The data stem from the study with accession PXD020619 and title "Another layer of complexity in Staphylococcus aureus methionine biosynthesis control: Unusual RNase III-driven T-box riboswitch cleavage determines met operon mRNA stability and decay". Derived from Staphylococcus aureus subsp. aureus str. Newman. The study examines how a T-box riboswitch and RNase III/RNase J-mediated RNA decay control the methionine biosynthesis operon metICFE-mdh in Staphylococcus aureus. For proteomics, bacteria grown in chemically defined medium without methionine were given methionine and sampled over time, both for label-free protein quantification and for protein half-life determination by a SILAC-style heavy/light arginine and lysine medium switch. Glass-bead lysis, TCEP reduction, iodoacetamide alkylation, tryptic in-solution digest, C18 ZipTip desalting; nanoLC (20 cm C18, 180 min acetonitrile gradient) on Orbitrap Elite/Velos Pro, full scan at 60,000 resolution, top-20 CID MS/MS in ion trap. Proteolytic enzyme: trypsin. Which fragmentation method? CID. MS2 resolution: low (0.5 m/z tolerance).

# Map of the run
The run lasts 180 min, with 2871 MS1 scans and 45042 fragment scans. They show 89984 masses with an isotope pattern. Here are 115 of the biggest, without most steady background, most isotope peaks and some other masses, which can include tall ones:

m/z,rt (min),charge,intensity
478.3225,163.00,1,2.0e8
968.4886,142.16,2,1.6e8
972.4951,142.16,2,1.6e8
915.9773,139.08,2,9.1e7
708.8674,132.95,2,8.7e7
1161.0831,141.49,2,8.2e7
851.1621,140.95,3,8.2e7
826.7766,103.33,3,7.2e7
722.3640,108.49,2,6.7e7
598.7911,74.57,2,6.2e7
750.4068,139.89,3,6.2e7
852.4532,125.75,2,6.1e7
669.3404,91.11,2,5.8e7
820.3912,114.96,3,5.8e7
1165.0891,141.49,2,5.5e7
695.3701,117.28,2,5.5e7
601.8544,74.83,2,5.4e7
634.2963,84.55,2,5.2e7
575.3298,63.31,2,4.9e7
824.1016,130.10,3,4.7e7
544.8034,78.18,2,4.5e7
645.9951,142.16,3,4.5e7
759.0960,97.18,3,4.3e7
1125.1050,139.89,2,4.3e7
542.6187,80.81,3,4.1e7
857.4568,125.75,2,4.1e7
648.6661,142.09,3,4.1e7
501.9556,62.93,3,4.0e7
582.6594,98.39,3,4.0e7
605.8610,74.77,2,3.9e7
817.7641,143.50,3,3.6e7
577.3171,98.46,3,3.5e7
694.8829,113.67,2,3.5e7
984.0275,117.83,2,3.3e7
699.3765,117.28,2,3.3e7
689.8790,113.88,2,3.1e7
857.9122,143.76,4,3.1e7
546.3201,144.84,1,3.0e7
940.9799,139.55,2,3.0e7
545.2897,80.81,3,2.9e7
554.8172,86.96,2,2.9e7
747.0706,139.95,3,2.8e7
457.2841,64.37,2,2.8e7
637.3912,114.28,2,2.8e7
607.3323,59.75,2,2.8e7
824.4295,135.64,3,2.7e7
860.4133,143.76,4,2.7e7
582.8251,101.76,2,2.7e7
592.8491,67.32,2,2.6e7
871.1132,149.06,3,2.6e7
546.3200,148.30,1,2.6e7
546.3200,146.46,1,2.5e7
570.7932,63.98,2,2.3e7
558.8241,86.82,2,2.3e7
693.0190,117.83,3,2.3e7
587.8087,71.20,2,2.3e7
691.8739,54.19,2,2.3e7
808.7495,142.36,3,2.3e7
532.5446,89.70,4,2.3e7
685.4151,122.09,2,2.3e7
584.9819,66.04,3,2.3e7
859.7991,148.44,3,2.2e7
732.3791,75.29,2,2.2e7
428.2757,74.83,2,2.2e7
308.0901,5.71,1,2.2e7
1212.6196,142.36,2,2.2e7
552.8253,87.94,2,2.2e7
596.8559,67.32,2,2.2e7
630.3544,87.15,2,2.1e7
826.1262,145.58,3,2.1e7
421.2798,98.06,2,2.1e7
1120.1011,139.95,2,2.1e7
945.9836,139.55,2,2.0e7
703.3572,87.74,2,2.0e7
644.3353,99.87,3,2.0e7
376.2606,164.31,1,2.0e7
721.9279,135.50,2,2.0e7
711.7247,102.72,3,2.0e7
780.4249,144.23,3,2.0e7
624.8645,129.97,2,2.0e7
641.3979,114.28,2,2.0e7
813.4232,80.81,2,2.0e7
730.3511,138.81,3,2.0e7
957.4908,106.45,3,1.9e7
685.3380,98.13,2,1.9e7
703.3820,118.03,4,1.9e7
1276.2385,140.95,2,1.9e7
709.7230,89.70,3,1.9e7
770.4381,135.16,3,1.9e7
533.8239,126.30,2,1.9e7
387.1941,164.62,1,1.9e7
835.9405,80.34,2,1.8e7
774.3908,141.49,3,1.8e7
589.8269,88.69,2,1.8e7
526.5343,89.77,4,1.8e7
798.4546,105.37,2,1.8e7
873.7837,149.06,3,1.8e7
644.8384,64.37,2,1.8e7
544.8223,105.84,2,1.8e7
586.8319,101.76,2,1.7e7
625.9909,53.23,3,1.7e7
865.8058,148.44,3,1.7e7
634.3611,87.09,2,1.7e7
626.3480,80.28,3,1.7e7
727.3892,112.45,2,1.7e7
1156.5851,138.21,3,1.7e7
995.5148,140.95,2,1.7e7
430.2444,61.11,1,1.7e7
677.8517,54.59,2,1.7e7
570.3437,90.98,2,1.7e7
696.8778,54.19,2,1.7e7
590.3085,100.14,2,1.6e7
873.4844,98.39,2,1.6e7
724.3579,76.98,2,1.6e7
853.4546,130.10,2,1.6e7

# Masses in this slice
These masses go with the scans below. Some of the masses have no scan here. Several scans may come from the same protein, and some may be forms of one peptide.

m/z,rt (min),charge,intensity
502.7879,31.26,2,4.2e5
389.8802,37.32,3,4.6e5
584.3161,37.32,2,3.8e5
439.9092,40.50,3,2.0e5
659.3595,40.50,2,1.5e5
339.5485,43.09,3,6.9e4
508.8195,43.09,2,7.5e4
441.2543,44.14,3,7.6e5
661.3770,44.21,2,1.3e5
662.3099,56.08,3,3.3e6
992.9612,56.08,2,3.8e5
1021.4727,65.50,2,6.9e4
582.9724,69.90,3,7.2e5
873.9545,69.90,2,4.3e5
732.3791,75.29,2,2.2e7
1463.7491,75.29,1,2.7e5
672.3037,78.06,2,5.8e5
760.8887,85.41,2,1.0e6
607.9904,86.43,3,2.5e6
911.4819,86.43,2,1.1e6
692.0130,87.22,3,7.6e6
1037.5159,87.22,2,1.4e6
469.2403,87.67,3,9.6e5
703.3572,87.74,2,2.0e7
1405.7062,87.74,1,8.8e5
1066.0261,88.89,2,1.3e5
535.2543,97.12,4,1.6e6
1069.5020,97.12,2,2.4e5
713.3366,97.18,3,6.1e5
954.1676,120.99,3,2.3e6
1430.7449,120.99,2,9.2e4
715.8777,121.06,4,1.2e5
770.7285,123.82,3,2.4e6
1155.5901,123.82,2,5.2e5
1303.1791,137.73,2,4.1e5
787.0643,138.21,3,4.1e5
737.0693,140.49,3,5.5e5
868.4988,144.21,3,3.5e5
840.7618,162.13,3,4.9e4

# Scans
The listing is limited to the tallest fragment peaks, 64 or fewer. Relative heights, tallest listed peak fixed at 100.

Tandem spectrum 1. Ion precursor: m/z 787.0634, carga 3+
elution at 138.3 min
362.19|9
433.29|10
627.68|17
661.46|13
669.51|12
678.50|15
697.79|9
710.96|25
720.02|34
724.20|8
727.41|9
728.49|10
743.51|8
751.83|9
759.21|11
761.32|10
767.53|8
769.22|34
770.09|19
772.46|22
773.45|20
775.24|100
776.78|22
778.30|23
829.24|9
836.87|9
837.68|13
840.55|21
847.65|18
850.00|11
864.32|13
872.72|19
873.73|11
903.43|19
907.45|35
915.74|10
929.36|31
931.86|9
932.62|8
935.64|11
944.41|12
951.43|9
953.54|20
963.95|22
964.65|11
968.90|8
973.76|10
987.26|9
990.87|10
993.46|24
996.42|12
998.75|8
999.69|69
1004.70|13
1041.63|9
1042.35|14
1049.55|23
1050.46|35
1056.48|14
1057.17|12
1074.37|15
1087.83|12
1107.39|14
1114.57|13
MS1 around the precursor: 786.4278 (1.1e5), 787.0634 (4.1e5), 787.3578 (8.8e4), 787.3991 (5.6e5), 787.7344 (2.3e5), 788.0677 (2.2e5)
Peak identities:
362.19: y3
433.29: y4
661.46: y6
678.50: b12 2+
720.02: b13-H2O 2+
727.41: b6
840.55: b7
850.00: b15 2+
903.43: y8
907.45: b16 2+
953.54: b8
963.95: b17 2+
999.69: b18 2+
1004.70: y9
1050.46: b9-H2O
1056.48: b19 2+
Candidate: (cam)-HTVFGQIIDGETTLEDIANTK (70%)
Protein: Putative peptidyl-prolyl cis-trans isomerase (SAV0954, Q99VD4), if the peptide is right

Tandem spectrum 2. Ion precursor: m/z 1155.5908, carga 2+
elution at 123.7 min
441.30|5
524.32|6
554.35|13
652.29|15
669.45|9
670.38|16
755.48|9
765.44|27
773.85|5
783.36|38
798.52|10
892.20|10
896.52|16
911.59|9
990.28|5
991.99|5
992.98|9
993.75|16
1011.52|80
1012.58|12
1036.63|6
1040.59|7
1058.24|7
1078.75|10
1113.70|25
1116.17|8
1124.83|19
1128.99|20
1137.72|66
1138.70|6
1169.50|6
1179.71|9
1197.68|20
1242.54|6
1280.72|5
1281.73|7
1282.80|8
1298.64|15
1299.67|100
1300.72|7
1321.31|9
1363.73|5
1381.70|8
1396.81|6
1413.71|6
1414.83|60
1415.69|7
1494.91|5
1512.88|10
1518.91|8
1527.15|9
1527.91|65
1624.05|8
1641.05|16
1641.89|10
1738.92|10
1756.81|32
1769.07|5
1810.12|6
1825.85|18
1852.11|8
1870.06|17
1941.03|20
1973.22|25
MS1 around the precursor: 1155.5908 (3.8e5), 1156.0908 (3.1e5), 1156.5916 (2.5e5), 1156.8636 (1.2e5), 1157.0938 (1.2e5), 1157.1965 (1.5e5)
Peak identities:
441.30: y4
524.32: b5-H2O
554.35: y5
652.29: b6-H2O or y6-NH3
669.45: y6
670.38: b6
755.48: a7
765.44: b7-H2O
783.36: b7
798.52: y7
896.52: b8
911.59: y8
1011.52: b9
1012.58: y9
1036.63: y19 2+
1040.59: a10
1113.70: y10
1179.71: b11-H2O
1197.68: b11
1242.54: y11
1280.72: b12-H2O
1282.80: y12-NH3
1298.64: b12
1299.67: y12
1300.72: y12 13C
1381.70: b13-H2O
1396.81: y13-H2O
1414.83: y13
1415.69: y13 13C
1494.91: b14-H2O
1512.88: b14
1527.91: y14
1641.05: y15
1641.89: b15
1738.92: b16-H2O
1756.81: b16
1769.07: y16
1825.85: y17
1870.06: b17
1941.03: b18
1973.22: y18
Candidate: HTVFGQIIDGETTLEDIANTK(+8) (99%)
Protein: Putative peptidyl-prolyl cis-trans isomerase (SAV0954, Q99VD4)

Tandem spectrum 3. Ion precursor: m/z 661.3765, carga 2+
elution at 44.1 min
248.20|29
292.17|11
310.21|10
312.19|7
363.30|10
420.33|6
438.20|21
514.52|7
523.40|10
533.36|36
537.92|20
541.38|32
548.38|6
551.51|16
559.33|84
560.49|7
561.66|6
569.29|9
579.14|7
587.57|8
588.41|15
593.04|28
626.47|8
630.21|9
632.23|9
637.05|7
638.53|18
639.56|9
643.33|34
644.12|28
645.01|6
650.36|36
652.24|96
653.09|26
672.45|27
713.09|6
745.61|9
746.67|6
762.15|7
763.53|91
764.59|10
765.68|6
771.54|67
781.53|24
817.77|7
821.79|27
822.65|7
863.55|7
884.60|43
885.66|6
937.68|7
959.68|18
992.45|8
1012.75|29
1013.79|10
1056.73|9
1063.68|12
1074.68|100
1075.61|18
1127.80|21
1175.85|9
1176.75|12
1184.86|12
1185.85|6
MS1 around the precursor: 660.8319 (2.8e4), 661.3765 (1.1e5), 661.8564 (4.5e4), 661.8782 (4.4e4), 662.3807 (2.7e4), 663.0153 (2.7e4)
Peak identities:
248.20: y2
292.17: b3-H2O
310.21: b3
363.30: y3
420.33: b4-H2O
438.20: b4
523.40: a5
533.36: b5-H2O
537.92: b10 2+
541.38: y5-H2O
551.51: b5
559.33: y5
560.49: y5 13C
588.41: b11 2+
593.04: y11 2+
650.36: b6
652.24: parent-H2O 2+
672.45: y6
745.61: b7-H2O
763.53: b7
764.59: b7 13C
771.54: y7
884.60: y8
885.66: y8 13C
959.68: b9
1012.75: y9
1013.79: y9 13C
1056.73: b10-H2O
1074.68: b10
1075.61: b10 13C
1127.80: y10
1175.85: b11
1184.86: y11
1185.85: y11 13C
Candidate: HGDKIVLPVDTK (99%)
Protein: Phosphoglycerate kinase (pgk, A6QF82)

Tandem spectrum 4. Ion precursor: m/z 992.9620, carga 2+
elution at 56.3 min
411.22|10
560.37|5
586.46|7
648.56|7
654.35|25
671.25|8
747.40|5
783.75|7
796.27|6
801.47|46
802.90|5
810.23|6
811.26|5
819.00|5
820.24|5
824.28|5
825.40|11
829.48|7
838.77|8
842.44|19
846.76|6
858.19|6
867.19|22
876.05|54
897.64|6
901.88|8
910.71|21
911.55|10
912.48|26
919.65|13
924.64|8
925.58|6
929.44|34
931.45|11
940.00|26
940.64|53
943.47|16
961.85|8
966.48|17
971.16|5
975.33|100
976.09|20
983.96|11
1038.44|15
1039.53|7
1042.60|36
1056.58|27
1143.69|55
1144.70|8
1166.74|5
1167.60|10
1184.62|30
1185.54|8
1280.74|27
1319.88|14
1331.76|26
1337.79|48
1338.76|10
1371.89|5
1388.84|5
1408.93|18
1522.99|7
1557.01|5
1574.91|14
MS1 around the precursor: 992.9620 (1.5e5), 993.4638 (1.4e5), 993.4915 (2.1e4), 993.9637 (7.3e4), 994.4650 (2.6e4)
Peak identities:
411.22: y3
560.37: b6-NH3
648.56: b7
654.35: y6
801.47: y7
819.00: y15 2+
825.40: b9-NH3
842.44: b9
867.19: y17-H2O 2+
876.05: y17 2+
910.71: y18-H2O 2+
912.48: y8-NH3
919.65: y18 2+
929.44: y8
943.47: b10
983.96: parent-H2O 2+
1042.60: y9
1056.58: b11
1143.69: y10
1144.70: y10 13C
1166.74: b12-H2O
1167.60: b12-NH3
1184.62: b12
1185.54: b12 13C
1280.74: y11
1331.76: b13
1337.79: y12
1338.76: y12 13C
1388.84: b14
1408.93: y13
1574.91: b16
Candidate: FSGGNNAGHTIQFGGETYK (99%)
Protein: Adenylosuccinate synthetase (purA, P65884)

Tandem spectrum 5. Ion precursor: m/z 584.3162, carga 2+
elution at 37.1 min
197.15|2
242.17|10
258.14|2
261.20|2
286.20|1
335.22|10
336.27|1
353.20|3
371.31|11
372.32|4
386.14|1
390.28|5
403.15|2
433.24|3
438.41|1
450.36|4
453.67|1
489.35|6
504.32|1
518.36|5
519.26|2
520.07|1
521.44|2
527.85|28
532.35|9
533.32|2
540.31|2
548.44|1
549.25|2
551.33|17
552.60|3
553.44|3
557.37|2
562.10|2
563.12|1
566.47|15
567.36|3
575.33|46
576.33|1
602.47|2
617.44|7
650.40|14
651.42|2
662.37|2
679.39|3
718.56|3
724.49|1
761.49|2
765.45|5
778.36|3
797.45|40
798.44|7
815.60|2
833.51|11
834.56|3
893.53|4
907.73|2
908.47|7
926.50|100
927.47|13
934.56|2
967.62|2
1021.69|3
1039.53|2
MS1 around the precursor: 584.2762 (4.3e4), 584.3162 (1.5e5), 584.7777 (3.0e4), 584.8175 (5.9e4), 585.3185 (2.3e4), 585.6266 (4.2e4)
Peak identities:
242.17: b2
335.22: y3
353.20: b3-H2O
371.31: b3
390.28: y7-H2O 2+
433.24: y4-NH3
450.36: y4
518.36: b4
519.26: b4 13C
527.85: y9 2+
551.33: y5
575.33: parent-H2O 2+
617.44: b5
650.40: y6
651.42: y6 13C
718.56: b6
797.45: y7
798.44: y7 13C
833.51: b7
834.56: b7 13C
908.47: y8-H2O
926.50: y8
927.47: y8 13C
934.56: b8
1021.69: b9
Candidate: LKEFVTDTSK (99%)
Protein: Adenylosuccinate synthetase (purA, P65884)

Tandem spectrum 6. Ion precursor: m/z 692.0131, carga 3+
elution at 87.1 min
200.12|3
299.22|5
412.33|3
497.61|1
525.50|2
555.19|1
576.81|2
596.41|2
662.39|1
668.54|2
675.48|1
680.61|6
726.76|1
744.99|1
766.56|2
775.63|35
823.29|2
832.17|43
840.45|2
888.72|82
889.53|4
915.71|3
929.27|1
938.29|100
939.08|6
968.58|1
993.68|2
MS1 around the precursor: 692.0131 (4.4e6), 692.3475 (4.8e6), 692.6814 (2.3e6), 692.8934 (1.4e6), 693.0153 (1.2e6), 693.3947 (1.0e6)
Peak identities:
200.12: b2
299.22: b3
412.33: b4
525.50: b5
596.41: y4
766.56: y12-H2O 2+
775.63: y12 2+
832.17: y13 2+
840.45: y6
888.72: y14 2+
938.29: y15 2+
Candidate: AQVILPYHLAQDEYEER (99%)
Protein: Adenylosuccinate synthetase (purA, P65884)

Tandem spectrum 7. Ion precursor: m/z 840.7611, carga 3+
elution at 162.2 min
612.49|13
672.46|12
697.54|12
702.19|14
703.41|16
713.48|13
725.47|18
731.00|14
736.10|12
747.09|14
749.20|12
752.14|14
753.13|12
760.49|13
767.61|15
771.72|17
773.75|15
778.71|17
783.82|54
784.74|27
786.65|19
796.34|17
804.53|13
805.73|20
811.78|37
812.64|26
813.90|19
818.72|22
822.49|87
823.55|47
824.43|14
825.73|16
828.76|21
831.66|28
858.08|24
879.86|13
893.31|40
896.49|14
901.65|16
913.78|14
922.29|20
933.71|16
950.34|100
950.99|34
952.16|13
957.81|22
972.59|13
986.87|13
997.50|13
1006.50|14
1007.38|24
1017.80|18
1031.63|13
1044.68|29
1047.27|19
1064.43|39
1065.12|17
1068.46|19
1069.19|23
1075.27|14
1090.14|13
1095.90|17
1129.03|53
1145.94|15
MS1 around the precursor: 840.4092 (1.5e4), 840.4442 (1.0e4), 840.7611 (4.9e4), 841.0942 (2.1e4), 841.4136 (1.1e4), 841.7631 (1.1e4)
Peak identities: no assignments
Candidate: none found

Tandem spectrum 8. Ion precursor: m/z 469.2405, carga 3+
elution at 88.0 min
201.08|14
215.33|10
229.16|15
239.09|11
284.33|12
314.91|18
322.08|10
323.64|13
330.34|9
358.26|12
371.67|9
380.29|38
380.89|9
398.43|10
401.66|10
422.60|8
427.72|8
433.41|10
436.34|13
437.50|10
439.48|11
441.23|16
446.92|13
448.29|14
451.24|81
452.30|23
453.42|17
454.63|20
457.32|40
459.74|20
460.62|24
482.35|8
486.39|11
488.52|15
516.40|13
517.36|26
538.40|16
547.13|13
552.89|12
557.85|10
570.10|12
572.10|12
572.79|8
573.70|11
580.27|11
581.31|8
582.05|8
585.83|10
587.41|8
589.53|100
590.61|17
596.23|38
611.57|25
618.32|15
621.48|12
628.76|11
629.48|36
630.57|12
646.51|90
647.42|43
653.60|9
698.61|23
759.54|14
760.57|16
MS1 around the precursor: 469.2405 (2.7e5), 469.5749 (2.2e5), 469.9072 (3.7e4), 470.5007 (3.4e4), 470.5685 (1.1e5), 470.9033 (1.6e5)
Peak identities:
229.16: b2
330.34: b3
380.29: y6 2+
488.52: y8 2+
517.36: y4
589.53: y10 2+
646.51: y5
759.54: y6
760.57: b7
Candidate: DLTTSEIEEQIK (99%)
Protein: Large ribosomal subunit protein uL29 (rpmC, P66172)

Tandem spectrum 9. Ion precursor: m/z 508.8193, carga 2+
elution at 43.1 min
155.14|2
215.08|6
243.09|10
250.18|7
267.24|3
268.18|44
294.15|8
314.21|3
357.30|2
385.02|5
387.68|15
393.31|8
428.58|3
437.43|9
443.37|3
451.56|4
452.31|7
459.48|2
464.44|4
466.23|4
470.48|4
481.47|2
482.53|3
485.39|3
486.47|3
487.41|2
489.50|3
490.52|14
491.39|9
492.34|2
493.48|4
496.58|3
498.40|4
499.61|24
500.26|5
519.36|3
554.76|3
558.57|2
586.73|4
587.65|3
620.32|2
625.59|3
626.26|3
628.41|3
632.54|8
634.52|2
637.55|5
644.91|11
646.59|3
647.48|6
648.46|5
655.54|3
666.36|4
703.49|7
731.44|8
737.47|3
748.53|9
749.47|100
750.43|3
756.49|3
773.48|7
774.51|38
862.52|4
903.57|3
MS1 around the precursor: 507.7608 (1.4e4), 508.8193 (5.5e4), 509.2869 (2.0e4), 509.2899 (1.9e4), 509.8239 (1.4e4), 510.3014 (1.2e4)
Peak identities:
155.14: y1
215.08: a2
243.09: b2
250.18: y2-H2O
268.18: y2
314.21: b3
387.68: y7 2+
498.40: b5
499.61: parent-H2O 2+
519.36: y4
634.52: b6
703.49: y6
731.44: b7-H2O
749.47: b7
750.43: b7 13C
756.49: y7-H2O
774.51: y7
862.52: b8
903.57: y8
Candidate: LEAAIK(+8)DLK(+8) (99%)
Protein: Phosphoglycerate kinase (pgk, A6QF82)

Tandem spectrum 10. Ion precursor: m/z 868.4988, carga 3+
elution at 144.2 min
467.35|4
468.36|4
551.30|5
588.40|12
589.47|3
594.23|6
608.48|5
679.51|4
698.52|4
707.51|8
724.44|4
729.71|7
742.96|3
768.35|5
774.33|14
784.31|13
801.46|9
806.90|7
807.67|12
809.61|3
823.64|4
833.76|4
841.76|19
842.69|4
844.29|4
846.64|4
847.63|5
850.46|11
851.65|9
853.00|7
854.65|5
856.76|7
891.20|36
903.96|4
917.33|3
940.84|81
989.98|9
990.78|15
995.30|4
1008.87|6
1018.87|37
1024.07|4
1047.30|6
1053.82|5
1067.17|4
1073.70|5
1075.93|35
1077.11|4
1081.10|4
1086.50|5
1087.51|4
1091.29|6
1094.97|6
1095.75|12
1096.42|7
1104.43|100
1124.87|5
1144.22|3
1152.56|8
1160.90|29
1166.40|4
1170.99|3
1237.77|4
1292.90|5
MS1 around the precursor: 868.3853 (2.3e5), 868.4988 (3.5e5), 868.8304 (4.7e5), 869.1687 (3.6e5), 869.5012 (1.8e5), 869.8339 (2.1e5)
Peak identities:
551.30: b6-NH3
588.40: y5
589.47: y5 13C
724.44: b8
774.33: y22 3+
784.31: y14 2+
801.46: y23-H2O 3+ or y23-NH3 3+
823.64: b9
841.76: y15 2+
891.20: y16 2+
940.84: y17 2+
989.98: y18 2+
1018.87: y19 2+
1073.70: y9
1075.93: y20 2+
1104.43: y21 2+
1160.90: y22 2+
Candidate: LAVIGNGVVVDPVALLKELDGLNER (99%)
Protein: Adenylosuccinate synthetase (purA, P65884)

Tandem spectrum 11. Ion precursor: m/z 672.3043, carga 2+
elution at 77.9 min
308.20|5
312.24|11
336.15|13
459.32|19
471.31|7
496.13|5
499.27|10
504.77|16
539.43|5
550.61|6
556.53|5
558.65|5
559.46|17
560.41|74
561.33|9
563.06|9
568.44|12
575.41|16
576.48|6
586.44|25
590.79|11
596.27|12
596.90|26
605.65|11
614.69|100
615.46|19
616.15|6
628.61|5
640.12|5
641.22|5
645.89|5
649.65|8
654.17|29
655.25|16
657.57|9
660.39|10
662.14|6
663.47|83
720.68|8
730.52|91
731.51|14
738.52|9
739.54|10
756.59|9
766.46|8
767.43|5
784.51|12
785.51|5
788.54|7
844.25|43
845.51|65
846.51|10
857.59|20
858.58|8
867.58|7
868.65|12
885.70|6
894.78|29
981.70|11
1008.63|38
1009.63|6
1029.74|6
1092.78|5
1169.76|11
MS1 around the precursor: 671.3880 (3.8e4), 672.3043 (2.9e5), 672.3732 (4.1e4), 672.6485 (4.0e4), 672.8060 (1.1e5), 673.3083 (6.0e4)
Peak identities:
308.20: a3
312.24: y2
336.15: b3
459.32: y3
471.31: a4
499.27: b4
504.77: y8 2+
560.41: y4
561.33: y4 13C
586.44: y9 2+
596.27: b5-H2O
614.69: y10 2+
663.47: parent-H2O 2+
730.52: y6
731.51: y6 13C
766.46: b7-H2O
784.51: b7
785.51: b7 13C
845.51: y7
846.51: y7 13C
867.58: b8-H2O
1008.63: y8
1009.63: y8 13C
Candidate: N(deam)GYYDGITFHR (80%)
Protein: Putative peptidyl-prolyl cis-trans isomerase (SAV0954, Q99VD4), if the peptide is right

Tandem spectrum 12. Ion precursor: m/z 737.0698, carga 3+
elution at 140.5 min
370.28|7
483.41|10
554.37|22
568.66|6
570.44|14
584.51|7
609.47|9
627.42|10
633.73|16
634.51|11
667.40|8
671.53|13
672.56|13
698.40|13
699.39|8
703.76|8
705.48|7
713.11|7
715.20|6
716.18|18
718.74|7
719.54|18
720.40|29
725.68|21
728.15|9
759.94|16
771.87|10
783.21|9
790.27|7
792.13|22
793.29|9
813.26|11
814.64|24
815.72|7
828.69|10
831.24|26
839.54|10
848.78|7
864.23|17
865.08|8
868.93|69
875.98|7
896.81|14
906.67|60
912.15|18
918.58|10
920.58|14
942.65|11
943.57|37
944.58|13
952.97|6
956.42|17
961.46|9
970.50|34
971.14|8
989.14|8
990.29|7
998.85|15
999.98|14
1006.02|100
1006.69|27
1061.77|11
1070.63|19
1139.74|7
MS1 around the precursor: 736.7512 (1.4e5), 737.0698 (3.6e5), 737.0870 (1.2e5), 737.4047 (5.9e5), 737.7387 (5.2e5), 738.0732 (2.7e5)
Peak identities:
370.28: y4
483.41: y5
554.37: y6
570.44: y11 2+
584.51: b11 2+
609.47: b6-H2O
627.42: b6 or y12 2+
667.40: y7
698.40: b13 2+
771.87: b14 2+
792.13: y15 2+
814.64: y8
815.72: y8 13C
828.69: b15 2+
848.78: y16 2+
864.23: b16 2+
920.58: b17 2+
943.57: y9
944.58: y9 13C
956.42: b9 or b18 2+
989.14: y19-H2O 2+
1070.63: b10
1139.74: y11
Candidate: TIEGLLSQNNPVEFIAIASGK(+8) (99%)
Protein: Iron-sulfur cluster carrier protein (NWMN_2067, A0A0H3K9T9)

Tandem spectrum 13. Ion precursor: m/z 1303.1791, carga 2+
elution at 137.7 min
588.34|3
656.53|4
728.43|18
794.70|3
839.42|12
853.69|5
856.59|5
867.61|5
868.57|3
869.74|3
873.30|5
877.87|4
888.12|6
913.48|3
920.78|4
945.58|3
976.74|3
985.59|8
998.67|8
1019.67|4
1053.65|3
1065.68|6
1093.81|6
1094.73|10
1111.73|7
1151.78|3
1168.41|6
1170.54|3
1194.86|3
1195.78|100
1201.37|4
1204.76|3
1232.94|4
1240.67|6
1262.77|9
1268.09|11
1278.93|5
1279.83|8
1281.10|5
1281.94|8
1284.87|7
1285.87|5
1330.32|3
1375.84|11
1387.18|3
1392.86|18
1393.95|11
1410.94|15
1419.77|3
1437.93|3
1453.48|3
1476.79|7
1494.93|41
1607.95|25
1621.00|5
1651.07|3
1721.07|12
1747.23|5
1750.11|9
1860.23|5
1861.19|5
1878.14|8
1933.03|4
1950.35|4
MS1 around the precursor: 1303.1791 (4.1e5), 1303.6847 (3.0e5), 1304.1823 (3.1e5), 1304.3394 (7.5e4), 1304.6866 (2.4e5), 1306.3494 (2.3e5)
Peak identities:
656.53: b6
728.43: y6
839.42: y7-NH3
856.59: y7
867.61: b8-H2O
985.59: y8
998.67: b9
1093.81: b10-H2O
1094.73: b10-NH3
1111.73: b10
1151.78: b11-NH3
1195.78: y10
1279.83: b12-H2O
1392.86: b13-H2O
1393.95: b13-H2O 13C
1410.94: b13
1437.93: y12
1494.93: y13
1607.95: y14
1621.00: b15
1721.07: y15
1750.11: b16
1860.23: b17-H2O
1878.14: b17
Candidate: LADELNTQLLGELPLEQPSWNPK (90%)
Protein: Iron-sulfur cluster carrier protein (NWMN_2067, A0A0H3K9T9)

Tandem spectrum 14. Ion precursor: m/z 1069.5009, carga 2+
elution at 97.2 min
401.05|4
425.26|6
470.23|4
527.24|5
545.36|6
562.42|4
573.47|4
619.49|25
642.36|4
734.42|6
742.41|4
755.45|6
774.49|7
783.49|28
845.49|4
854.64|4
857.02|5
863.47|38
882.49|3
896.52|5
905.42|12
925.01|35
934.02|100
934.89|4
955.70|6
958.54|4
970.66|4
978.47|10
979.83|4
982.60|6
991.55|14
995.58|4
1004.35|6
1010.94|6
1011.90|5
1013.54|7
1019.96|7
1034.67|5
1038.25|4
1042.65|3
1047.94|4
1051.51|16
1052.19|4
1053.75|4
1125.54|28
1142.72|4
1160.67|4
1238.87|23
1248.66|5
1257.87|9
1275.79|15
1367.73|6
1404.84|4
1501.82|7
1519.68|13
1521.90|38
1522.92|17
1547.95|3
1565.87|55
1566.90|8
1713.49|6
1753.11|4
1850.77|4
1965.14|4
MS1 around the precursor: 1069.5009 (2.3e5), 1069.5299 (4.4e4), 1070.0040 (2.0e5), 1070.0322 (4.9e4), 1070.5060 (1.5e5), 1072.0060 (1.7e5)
Peak identities:
425.26: y3
562.42: y4
619.49: y5
642.36: a7
734.42: y6
783.49: y13 2+
845.49: y7-H2O
857.02: y14 2+
863.47: y7
882.49: b9-H2O
896.52: y15-H2O 2+
905.42: y15 2+
925.01: y16-H2O 2+
934.02: y16 2+
978.47: y8
991.55: y17 2+
995.58: b10-H2O
1013.54: b10
1019.96: y18 2+
1125.54: y9
1142.72: b11-H2O
1160.67: b11
1275.79: b12
1367.73: y11
1501.82: b14-H2O
1519.68: b14
1565.87: y13
1566.90: y13 13C
1850.77: b17
Candidate: VGDGPFPTELFDEDGHHIR (99%)
Protein: Adenylosuccinate synthetase (purA, P65884)

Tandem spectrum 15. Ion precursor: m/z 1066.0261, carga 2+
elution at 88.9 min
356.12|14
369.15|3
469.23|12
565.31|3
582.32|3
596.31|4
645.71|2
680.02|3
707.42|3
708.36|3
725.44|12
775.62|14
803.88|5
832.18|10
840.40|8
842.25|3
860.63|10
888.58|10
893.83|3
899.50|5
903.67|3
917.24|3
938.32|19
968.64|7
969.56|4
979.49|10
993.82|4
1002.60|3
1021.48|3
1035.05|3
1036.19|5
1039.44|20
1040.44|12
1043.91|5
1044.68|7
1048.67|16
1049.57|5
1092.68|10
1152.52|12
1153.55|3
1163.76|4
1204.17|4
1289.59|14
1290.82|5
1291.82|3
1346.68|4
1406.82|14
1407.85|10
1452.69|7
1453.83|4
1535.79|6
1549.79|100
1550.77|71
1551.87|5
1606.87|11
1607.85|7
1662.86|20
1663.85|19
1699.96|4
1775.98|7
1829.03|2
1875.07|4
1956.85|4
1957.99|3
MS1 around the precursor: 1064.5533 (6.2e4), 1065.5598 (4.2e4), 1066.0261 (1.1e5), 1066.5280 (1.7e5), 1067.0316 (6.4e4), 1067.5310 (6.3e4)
Against scan 6, the neutral mass is about 57.02 Da heavier. Shared peaks include scan 6's y4, y6, y12 2+, y13 2+, y14 2+ and y15 2+. Shifted by that mass: that scan's b3 to 356.12, b4 to 469.23, b5 to 582.32.
Peak identities:
356.12: b3
469.23: b4
565.31: b5-NH3
582.32: b5
596.31: y4
707.42: y5-H2O
708.36: y5-NH3
725.44: y5
775.62: y12 2+
832.18: y13 2+
840.40: y6
888.58: y14 2+
938.32: y15 2+
968.64: y7
969.56: y7 13C
979.49: b8
1021.48: y8-H2O
1039.44: y8
1040.44: y8 13C
1092.68: b9
1152.52: y9
1153.55: y9 13C
1163.76: b10
1289.59: y10
1406.82: b12
1407.85: b12 13C
1452.69: y11
1453.83: y11 13C
1535.79: b13
1549.79: y12
1550.77: y12 13C
1662.86: y13
1663.85: y13 13C
1775.98: y14
1875.07: y15
1956.85: b16
1957.99: b16 13C
Candidate: (cam)-AQVILPYHLAQDEYEER (70%)
Protein: Adenylosuccinate synthetase (purA, P65884), if the peptide is right

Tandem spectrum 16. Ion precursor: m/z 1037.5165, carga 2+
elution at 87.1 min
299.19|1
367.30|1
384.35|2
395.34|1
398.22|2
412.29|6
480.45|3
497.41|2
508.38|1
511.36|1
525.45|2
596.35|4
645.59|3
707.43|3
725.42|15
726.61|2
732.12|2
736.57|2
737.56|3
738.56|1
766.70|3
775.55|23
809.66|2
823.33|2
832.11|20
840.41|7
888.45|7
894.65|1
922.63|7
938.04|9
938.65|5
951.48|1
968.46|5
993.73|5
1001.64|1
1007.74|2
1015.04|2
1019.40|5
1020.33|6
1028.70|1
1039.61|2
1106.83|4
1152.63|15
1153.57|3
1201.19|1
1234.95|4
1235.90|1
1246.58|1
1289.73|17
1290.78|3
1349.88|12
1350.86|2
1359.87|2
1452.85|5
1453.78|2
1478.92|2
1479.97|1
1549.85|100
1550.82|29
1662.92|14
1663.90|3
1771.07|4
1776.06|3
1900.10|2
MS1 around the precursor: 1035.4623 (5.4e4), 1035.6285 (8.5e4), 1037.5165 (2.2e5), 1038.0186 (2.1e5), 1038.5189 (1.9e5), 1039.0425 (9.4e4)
The same neutral mass as scan 6, in a different charge state and at about the same time. The peaks in common include scan 6's b4, b5, y4, y6, y12 2+, y13 2+ and y15 2+.
Peak identities:
395.34: b4-NH3
412.29: b4
525.45: b5
596.35: y4
645.59: y10 2+
707.43: y5-H2O
725.42: y5
726.61: y5 13C
775.55: y12 2+
832.11: y13 2+
840.41: y6
922.63: b8
938.04: y15 2+
968.46: y7
1007.74: a9
1039.61: y8
1106.83: b10
1152.63: y9
1153.57: y9 13C
1234.95: b11
1235.90: b11 13C
1289.73: y10
1290.78: y10 13C
1349.88: b12
1350.86: b12 13C
1452.85: y11
1453.78: y11 13C
1478.92: b13
1479.97: b13 13C
1549.85: y12
1550.82: y12 13C
1662.92: y13
1663.90: y13 13C
1771.07: b15
1776.06: y14
1900.10: b16
Candidate: AQVILPYHLAQDEYEER (99%)
Protein: Adenylosuccinate synthetase (purA, P65884)

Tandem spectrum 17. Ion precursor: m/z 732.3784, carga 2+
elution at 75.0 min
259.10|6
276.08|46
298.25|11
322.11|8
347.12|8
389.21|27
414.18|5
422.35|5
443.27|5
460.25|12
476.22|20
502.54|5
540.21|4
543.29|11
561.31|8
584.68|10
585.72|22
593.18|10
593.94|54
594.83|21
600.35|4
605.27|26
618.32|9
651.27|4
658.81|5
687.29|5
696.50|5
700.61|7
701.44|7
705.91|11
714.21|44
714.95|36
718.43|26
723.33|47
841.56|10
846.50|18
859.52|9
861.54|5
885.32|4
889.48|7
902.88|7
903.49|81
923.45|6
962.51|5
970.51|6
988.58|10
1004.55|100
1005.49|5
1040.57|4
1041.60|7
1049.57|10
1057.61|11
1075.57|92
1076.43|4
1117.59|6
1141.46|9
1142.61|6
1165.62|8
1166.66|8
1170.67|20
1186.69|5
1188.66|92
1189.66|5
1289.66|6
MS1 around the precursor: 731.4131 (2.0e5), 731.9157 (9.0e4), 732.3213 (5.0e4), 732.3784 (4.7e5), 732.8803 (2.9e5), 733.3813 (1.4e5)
Peak identities:
259.10: b2-NH3
276.08: b2
347.12: y3
389.21: b3
443.27: b4-NH3
460.25: b4
476.22: y4
543.29: b5-H2O
561.31: b5
600.35: b6-H2O
605.27: y5
618.32: b6
658.81: y12 2+
718.43: y6
723.33: parent-H2O 2+
841.56: b8-H2O
846.50: y7
859.52: b8
903.49: y8
970.51: b9-H2O
988.58: b9
1004.55: y9
1005.49: y9 13C
1057.61: y10-H2O
1075.57: y10
1076.43: y10 13C
1117.59: b10
1170.67: y11-H2O
1188.66: y11
1189.66: y11 13C
1289.66: b12
Candidate: FQLATGQLEETAR (99%)
Protein: Large ribosomal subunit protein uL29 (rpmC, P66172)

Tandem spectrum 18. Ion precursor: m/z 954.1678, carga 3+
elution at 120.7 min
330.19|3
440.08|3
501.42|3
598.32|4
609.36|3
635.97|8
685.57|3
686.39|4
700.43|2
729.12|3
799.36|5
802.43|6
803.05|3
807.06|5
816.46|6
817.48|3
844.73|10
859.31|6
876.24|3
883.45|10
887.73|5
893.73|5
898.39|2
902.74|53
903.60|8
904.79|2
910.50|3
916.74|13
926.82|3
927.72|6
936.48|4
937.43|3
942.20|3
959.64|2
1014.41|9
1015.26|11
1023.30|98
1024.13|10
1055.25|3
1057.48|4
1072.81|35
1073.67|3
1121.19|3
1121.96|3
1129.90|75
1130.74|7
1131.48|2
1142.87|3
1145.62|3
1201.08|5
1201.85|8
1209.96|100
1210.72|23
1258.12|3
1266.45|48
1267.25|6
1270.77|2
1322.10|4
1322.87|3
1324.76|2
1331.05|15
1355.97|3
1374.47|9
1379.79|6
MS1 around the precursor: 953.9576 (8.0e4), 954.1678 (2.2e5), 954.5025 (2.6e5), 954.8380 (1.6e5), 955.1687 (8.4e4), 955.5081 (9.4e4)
Peak identities:
330.19: b3
635.97: y11 2+
685.57: y12 2+
729.12: y13 2+
799.36: b7-NH3
802.43: y14 2+
816.46: b7
817.48: b7 13C
844.73: y22 3+
902.74: y16 2+
916.74: y24 3+
1014.41: y18-H2O 2+ or y18-NH3 2+
1023.30: y18 2+
1057.48: b9
1072.81: y19 2+
1129.90: y20 2+
1209.96: y21 2+
1266.45: y22 2+
1270.77: y11
1331.05: y23 2+
1374.47: y24 2+
Candidate: ISELC(cam)NVQISIFSVGPDREQTNLLK (99%)
Protein: Adenylosuccinate synthetase (purA, P65884)

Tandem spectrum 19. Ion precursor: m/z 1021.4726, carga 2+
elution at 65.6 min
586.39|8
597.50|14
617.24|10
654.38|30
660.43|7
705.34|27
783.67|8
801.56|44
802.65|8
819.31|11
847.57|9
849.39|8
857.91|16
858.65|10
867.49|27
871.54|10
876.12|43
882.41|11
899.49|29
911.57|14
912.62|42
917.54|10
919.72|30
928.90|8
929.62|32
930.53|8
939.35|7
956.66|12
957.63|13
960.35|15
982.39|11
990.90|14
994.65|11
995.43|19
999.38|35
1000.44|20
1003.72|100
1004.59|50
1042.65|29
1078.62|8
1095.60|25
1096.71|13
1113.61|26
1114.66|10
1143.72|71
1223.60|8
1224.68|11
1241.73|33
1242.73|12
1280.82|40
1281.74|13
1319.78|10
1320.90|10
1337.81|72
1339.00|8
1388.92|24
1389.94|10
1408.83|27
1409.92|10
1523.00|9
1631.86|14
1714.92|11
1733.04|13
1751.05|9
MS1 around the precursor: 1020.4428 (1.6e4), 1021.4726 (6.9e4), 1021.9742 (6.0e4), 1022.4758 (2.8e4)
Relative to scan 4, this peptide measures about 57.02 Da heavier. Recurring here: scan 4's y9, y10, y11, y12, y13, y15 2+, y17 2+ and y18 2+. Moved by the same mass: scan 4's b7 to 705.34, b9 to 899.49, b11 to 1113.61, b12 to 1241.73, b16 to 1631.86.
Peak identities:
597.50: y5
654.38: y6
660.43: y12-H2O 2+
705.34: b7
801.56: y7
802.65: y7 13C
819.31: y15 2+
847.57: y16 2+
871.54: a9
876.12: y17 2+
882.41: b9-NH3
899.49: b9
911.57: y8-H2O
919.72: y18 2+
929.62: y8
930.53: y8 13C
1042.65: y9
1095.60: b11-H2O
1096.71: b11-H2O 13C
1113.61: b11
1114.66: b11 13C
1143.72: y10
1223.60: b12-H2O
1224.68: b12-NH3
1241.73: b12
1242.73: b12 13C
1280.82: y11
1281.74: y11 13C
1319.78: y12-H2O
1337.81: y12
1339.00: y12 13C
1408.83: y13
1409.92: y13 13C
1523.00: y14
1631.86: b16
1714.92: b17-H2O
1751.05: y17
Candidate: (cam)-FSGGNNAGHTIQFGGETYK (80%)
Protein: Adenylosuccinate synthetase (purA, P65884), if the peptide is right

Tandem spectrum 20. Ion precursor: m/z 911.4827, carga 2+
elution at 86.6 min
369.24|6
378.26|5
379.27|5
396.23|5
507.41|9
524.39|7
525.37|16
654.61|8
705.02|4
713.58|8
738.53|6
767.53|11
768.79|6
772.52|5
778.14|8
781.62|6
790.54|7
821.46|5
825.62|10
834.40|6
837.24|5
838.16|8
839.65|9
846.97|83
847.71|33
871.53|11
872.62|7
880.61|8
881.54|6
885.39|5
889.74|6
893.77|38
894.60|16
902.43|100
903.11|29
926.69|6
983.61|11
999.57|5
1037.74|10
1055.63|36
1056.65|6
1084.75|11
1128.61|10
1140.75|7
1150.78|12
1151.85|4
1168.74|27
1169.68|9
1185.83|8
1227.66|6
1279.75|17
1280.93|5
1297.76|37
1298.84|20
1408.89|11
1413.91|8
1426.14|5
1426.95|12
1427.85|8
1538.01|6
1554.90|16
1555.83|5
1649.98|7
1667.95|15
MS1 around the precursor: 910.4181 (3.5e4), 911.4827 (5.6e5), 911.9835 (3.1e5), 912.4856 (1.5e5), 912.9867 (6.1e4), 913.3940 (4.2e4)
Peak identities:
379.27: y3-NH3
396.23: y3
507.41: b4-NH3 or y4-H2O
524.39: b4
525.37: y4
654.61: y5
738.53: b6
767.53: y6
781.62: y13-H2O 2+
790.54: y13 2+
821.46: b7-H2O
838.16: y14-H2O 2+
839.65: b7
846.97: y14 2+
902.43: parent-H2O 2+
926.69: b8
983.61: y8
1037.74: b9-H2O
1055.63: b9
1056.65: b9 13C
1084.75: y9
1140.75: a10
1150.78: b10-H2O
1151.85: b10-H2O 13C
1168.74: b10
1169.68: b10 13C
1185.83: y10
1279.75: b11-H2O
1280.93: b11-H2O 13C
1297.76: b11
1298.84: y11
1408.89: b12-H2O
1413.91: y12
1426.95: b12
1427.85: b12 13C
1554.90: b13
1555.83: b13 13C
1649.98: b14-H2O
1667.95: b14
Candidate: EIR(+10)DLTTSEIEEQIK(+8) (99%)
Protein: Large ribosomal subunit protein uL29 (rpmC, P66172)

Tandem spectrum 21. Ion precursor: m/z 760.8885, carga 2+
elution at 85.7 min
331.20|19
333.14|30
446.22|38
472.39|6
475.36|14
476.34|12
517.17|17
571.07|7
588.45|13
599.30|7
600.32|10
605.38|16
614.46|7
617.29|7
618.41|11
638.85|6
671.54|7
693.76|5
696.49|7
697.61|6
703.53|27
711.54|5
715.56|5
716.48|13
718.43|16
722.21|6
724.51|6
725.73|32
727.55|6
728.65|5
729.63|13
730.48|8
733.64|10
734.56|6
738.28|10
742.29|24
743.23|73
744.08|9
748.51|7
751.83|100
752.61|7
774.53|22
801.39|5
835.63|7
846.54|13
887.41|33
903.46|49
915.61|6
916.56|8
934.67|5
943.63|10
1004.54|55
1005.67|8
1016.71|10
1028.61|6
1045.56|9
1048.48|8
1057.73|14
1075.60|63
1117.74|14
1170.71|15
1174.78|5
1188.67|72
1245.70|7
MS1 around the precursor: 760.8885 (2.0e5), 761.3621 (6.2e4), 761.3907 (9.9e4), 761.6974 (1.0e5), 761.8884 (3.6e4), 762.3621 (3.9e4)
Compared with scan 17, the neutral mass is about 57.02 Da heavier. The peaks in common include scan 17's y5, y6, y7, y8, y9, y10 and y11. Moved by the same mass: scan 17's b2 to 333.14, b3 to 446.22, b4 to 517.17, b5 to 618.41, b8 to 916.56.
Peak identities:
333.14: b2
446.22: b3
517.17: b4
600.32: b5-H2O
605.38: y5
618.41: b5
718.43: y6
751.83: parent-H2O 2+
846.54: y7
903.46: y8
916.56: b8
1004.54: y9
1005.67: y9 13C
1028.61: b9-NH3
1045.56: b9
1075.60: y10
1170.71: y11-H2O
1188.67: y11
Candidate: (cam)-FQLATGQLEETAR (70%)
Protein: Large ribosomal subunit protein uL29 (rpmC, P66172), if the peptide is right

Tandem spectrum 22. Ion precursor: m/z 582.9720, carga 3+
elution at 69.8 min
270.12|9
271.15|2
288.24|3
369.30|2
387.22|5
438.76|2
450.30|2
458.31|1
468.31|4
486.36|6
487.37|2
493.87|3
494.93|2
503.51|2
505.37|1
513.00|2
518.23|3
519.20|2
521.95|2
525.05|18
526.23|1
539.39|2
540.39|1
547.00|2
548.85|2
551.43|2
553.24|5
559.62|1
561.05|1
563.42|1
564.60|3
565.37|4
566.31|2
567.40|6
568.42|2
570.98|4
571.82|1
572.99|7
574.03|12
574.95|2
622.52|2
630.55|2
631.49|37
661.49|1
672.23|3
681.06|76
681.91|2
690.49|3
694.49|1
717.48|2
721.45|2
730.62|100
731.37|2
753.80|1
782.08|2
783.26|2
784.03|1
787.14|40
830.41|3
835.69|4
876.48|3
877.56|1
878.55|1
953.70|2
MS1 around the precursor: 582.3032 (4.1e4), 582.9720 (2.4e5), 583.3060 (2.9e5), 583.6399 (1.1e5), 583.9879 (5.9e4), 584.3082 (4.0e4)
Peak identities:
270.12: b3-H2O
288.24: b3
387.22: b4
468.31: b5-H2O
486.36: b5
487.37: b5 13C
525.05: y15 3+
553.24: y10 2+
567.40: b6-H2O
568.42: b6-H2O 13C
631.49: y12 2+
681.06: y13 2+
690.49: y7
721.45: y14-H2O 2+
730.62: y14 2+
787.14: y15 2+
830.41: y16 2+
876.48: y8
877.56: y8 13C
Candidate: SSIVVVGTQWGDEGKGK (99%)
Protein: Adenylosuccinate synthetase (purA, P65884)

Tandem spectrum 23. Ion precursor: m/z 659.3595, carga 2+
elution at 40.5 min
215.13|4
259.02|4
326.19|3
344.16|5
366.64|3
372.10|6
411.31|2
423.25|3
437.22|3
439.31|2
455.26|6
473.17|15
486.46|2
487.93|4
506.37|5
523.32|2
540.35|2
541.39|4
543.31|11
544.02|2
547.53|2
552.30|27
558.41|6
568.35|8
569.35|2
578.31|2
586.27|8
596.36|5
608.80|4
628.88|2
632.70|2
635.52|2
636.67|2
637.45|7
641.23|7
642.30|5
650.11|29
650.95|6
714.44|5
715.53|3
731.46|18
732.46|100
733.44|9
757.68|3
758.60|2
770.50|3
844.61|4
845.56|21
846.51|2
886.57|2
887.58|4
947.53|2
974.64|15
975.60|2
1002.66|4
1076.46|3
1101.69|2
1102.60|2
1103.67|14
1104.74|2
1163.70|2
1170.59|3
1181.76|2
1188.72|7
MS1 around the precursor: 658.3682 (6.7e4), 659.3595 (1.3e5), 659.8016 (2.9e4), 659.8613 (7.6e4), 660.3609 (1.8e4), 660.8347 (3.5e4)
Peak identities:
215.13: b2
326.19: b3-H2O
344.16: b3
423.25: y7 2+
455.26: b4-H2O
473.17: b4
487.93: y8 2+
506.37: y4
543.31: y9-H2O 2+
552.30: y9 2+
568.35: b5-H2O
569.35: b5-H2O 13C
586.27: b5
635.52: y5
650.11: parent-H2O 2+
714.44: y6-H2O
732.46: y6
733.44: y6 13C
845.56: y7
846.51: y7 13C
974.64: y8
975.60: y8 13C
1103.67: y9
1104.74: y9 13C
1163.70: b10
Candidate: TLEELPENAR(+10)K(+8) (99%)
Protein: Adenylosuccinate synthetase (purA, P65884)

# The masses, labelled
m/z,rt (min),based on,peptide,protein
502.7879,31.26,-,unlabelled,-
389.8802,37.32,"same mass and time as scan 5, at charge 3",LKEFVTDTSK,purA
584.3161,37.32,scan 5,LKEFVTDTSK,purA
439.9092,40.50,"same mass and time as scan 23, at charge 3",TLEELPENAR(+10)K(+8),purA
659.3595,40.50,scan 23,TLEELPENAR(+10)K(+8),purA
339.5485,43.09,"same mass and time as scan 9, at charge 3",LEAAIK(+8)DLK(+8),pgk
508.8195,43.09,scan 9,LEAAIK(+8)DLK(+8),pgk
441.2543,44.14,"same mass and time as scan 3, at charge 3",HGDKIVLPVDTK,pgk
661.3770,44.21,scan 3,HGDKIVLPVDTK,pgk
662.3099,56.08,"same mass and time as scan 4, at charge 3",FSGGNNAGHTIQFGGETYK,purA
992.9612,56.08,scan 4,FSGGNNAGHTIQFGGETYK,purA
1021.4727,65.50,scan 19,(cam)-FSGGNNAGHTIQFGGETYK (uncertain),"purA, if the peptide is right"
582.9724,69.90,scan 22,SSIVVVGTQWGDEGKGK,purA
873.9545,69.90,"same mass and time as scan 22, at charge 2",SSIVVVGTQWGDEGKGK,purA
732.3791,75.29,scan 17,FQLATGQLEETAR,rpmC
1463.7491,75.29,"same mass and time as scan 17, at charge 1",FQLATGQLEETAR,rpmC
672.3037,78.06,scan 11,N(deam)GYYDGITFHR (uncertain),"SAV0954, if the peptide is right"
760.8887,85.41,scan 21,(cam)-FQLATGQLEETAR (uncertain),"rpmC, if the peptide is right"
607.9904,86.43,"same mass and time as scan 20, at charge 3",EIR(+10)DLTTSEIEEQIK(+8),rpmC
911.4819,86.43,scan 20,EIR(+10)DLTTSEIEEQIK(+8),rpmC
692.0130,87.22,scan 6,AQVILPYHLAQDEYEER,purA
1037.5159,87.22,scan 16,AQVILPYHLAQDEYEER,purA
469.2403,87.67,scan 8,DLTTSEIEEQIK,rpmC
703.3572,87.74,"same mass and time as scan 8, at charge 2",DLTTSEIEEQIK,rpmC
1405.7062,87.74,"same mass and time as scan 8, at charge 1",DLTTSEIEEQIK,rpmC
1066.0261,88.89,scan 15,(cam)-AQVILPYHLAQDEYEER (uncertain),"purA, if the peptide is right"
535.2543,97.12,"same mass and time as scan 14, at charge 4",VGDGPFPTELFDEDGHHIR,purA
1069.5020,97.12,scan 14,VGDGPFPTELFDEDGHHIR,purA
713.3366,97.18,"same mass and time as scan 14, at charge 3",VGDGPFPTELFDEDGHHIR,purA
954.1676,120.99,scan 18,ISELC(cam)NVQISIFSVGPDREQTNLLK,purA
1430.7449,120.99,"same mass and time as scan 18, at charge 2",ISELC(cam)NVQISIFSVGPDREQTNLLK,purA
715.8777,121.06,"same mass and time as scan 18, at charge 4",ISELC(cam)NVQISIFSVGPDREQTNLLK,purA
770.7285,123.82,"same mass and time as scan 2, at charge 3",HTVFGQIIDGETTLEDIANTK(+8),SAV0954
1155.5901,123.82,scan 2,HTVFGQIIDGETTLEDIANTK(+8),SAV0954
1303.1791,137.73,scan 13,LADELNTQLLGELPLEQPSWNPK,Iron-sulfur cluster carrier protein (A0A0H3K9T9)
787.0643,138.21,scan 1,(cam)-HTVFGQIIDGETTLEDIANTK (uncertain),"SAV0954, if the peptide is right"
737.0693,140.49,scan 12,TIEGLLSQNNPVEFIAIASGK(+8),Iron-sulfur cluster carrier protein (A0A0H3K9T9)
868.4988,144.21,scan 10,LAVIGNGVVVDPVALLKELDGLNER,purA
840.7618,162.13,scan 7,unlabelled,-

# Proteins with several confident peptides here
- Scans 3 and 9: 2 peptides of Phosphoglycerate kinase (pgk, A6QF82). These scans cover residues 100-108 and 258-269 of its 396 residues.
- Scans 4, 5, 6, 10, 14, 16, 18, 22 and 23: 8 peptides of Adenylosuccinate synthetase (purA, P65884). These scans cover residues 2-18, 33-51, 65-89, 102-118, 196-205, 272-290, 385-395 and 400-424 of its 427 residues. Scans 15 and 19 may belong here too.
- Scans 8, 17 and 20: 3 peptides of Large ribosomal subunit protein uL29 (rpmC, P66172). These scans cover residues 5-19 and 30-42 of its 69 residues. Scan 21 may belong here too.
- Scans 12 and 13: 2 peptides of Iron-sulfur cluster carrier protein (NWMN_2067, A0A0H3K9T9). These scans cover residues 99-119 and 302-324 of its 354 residues.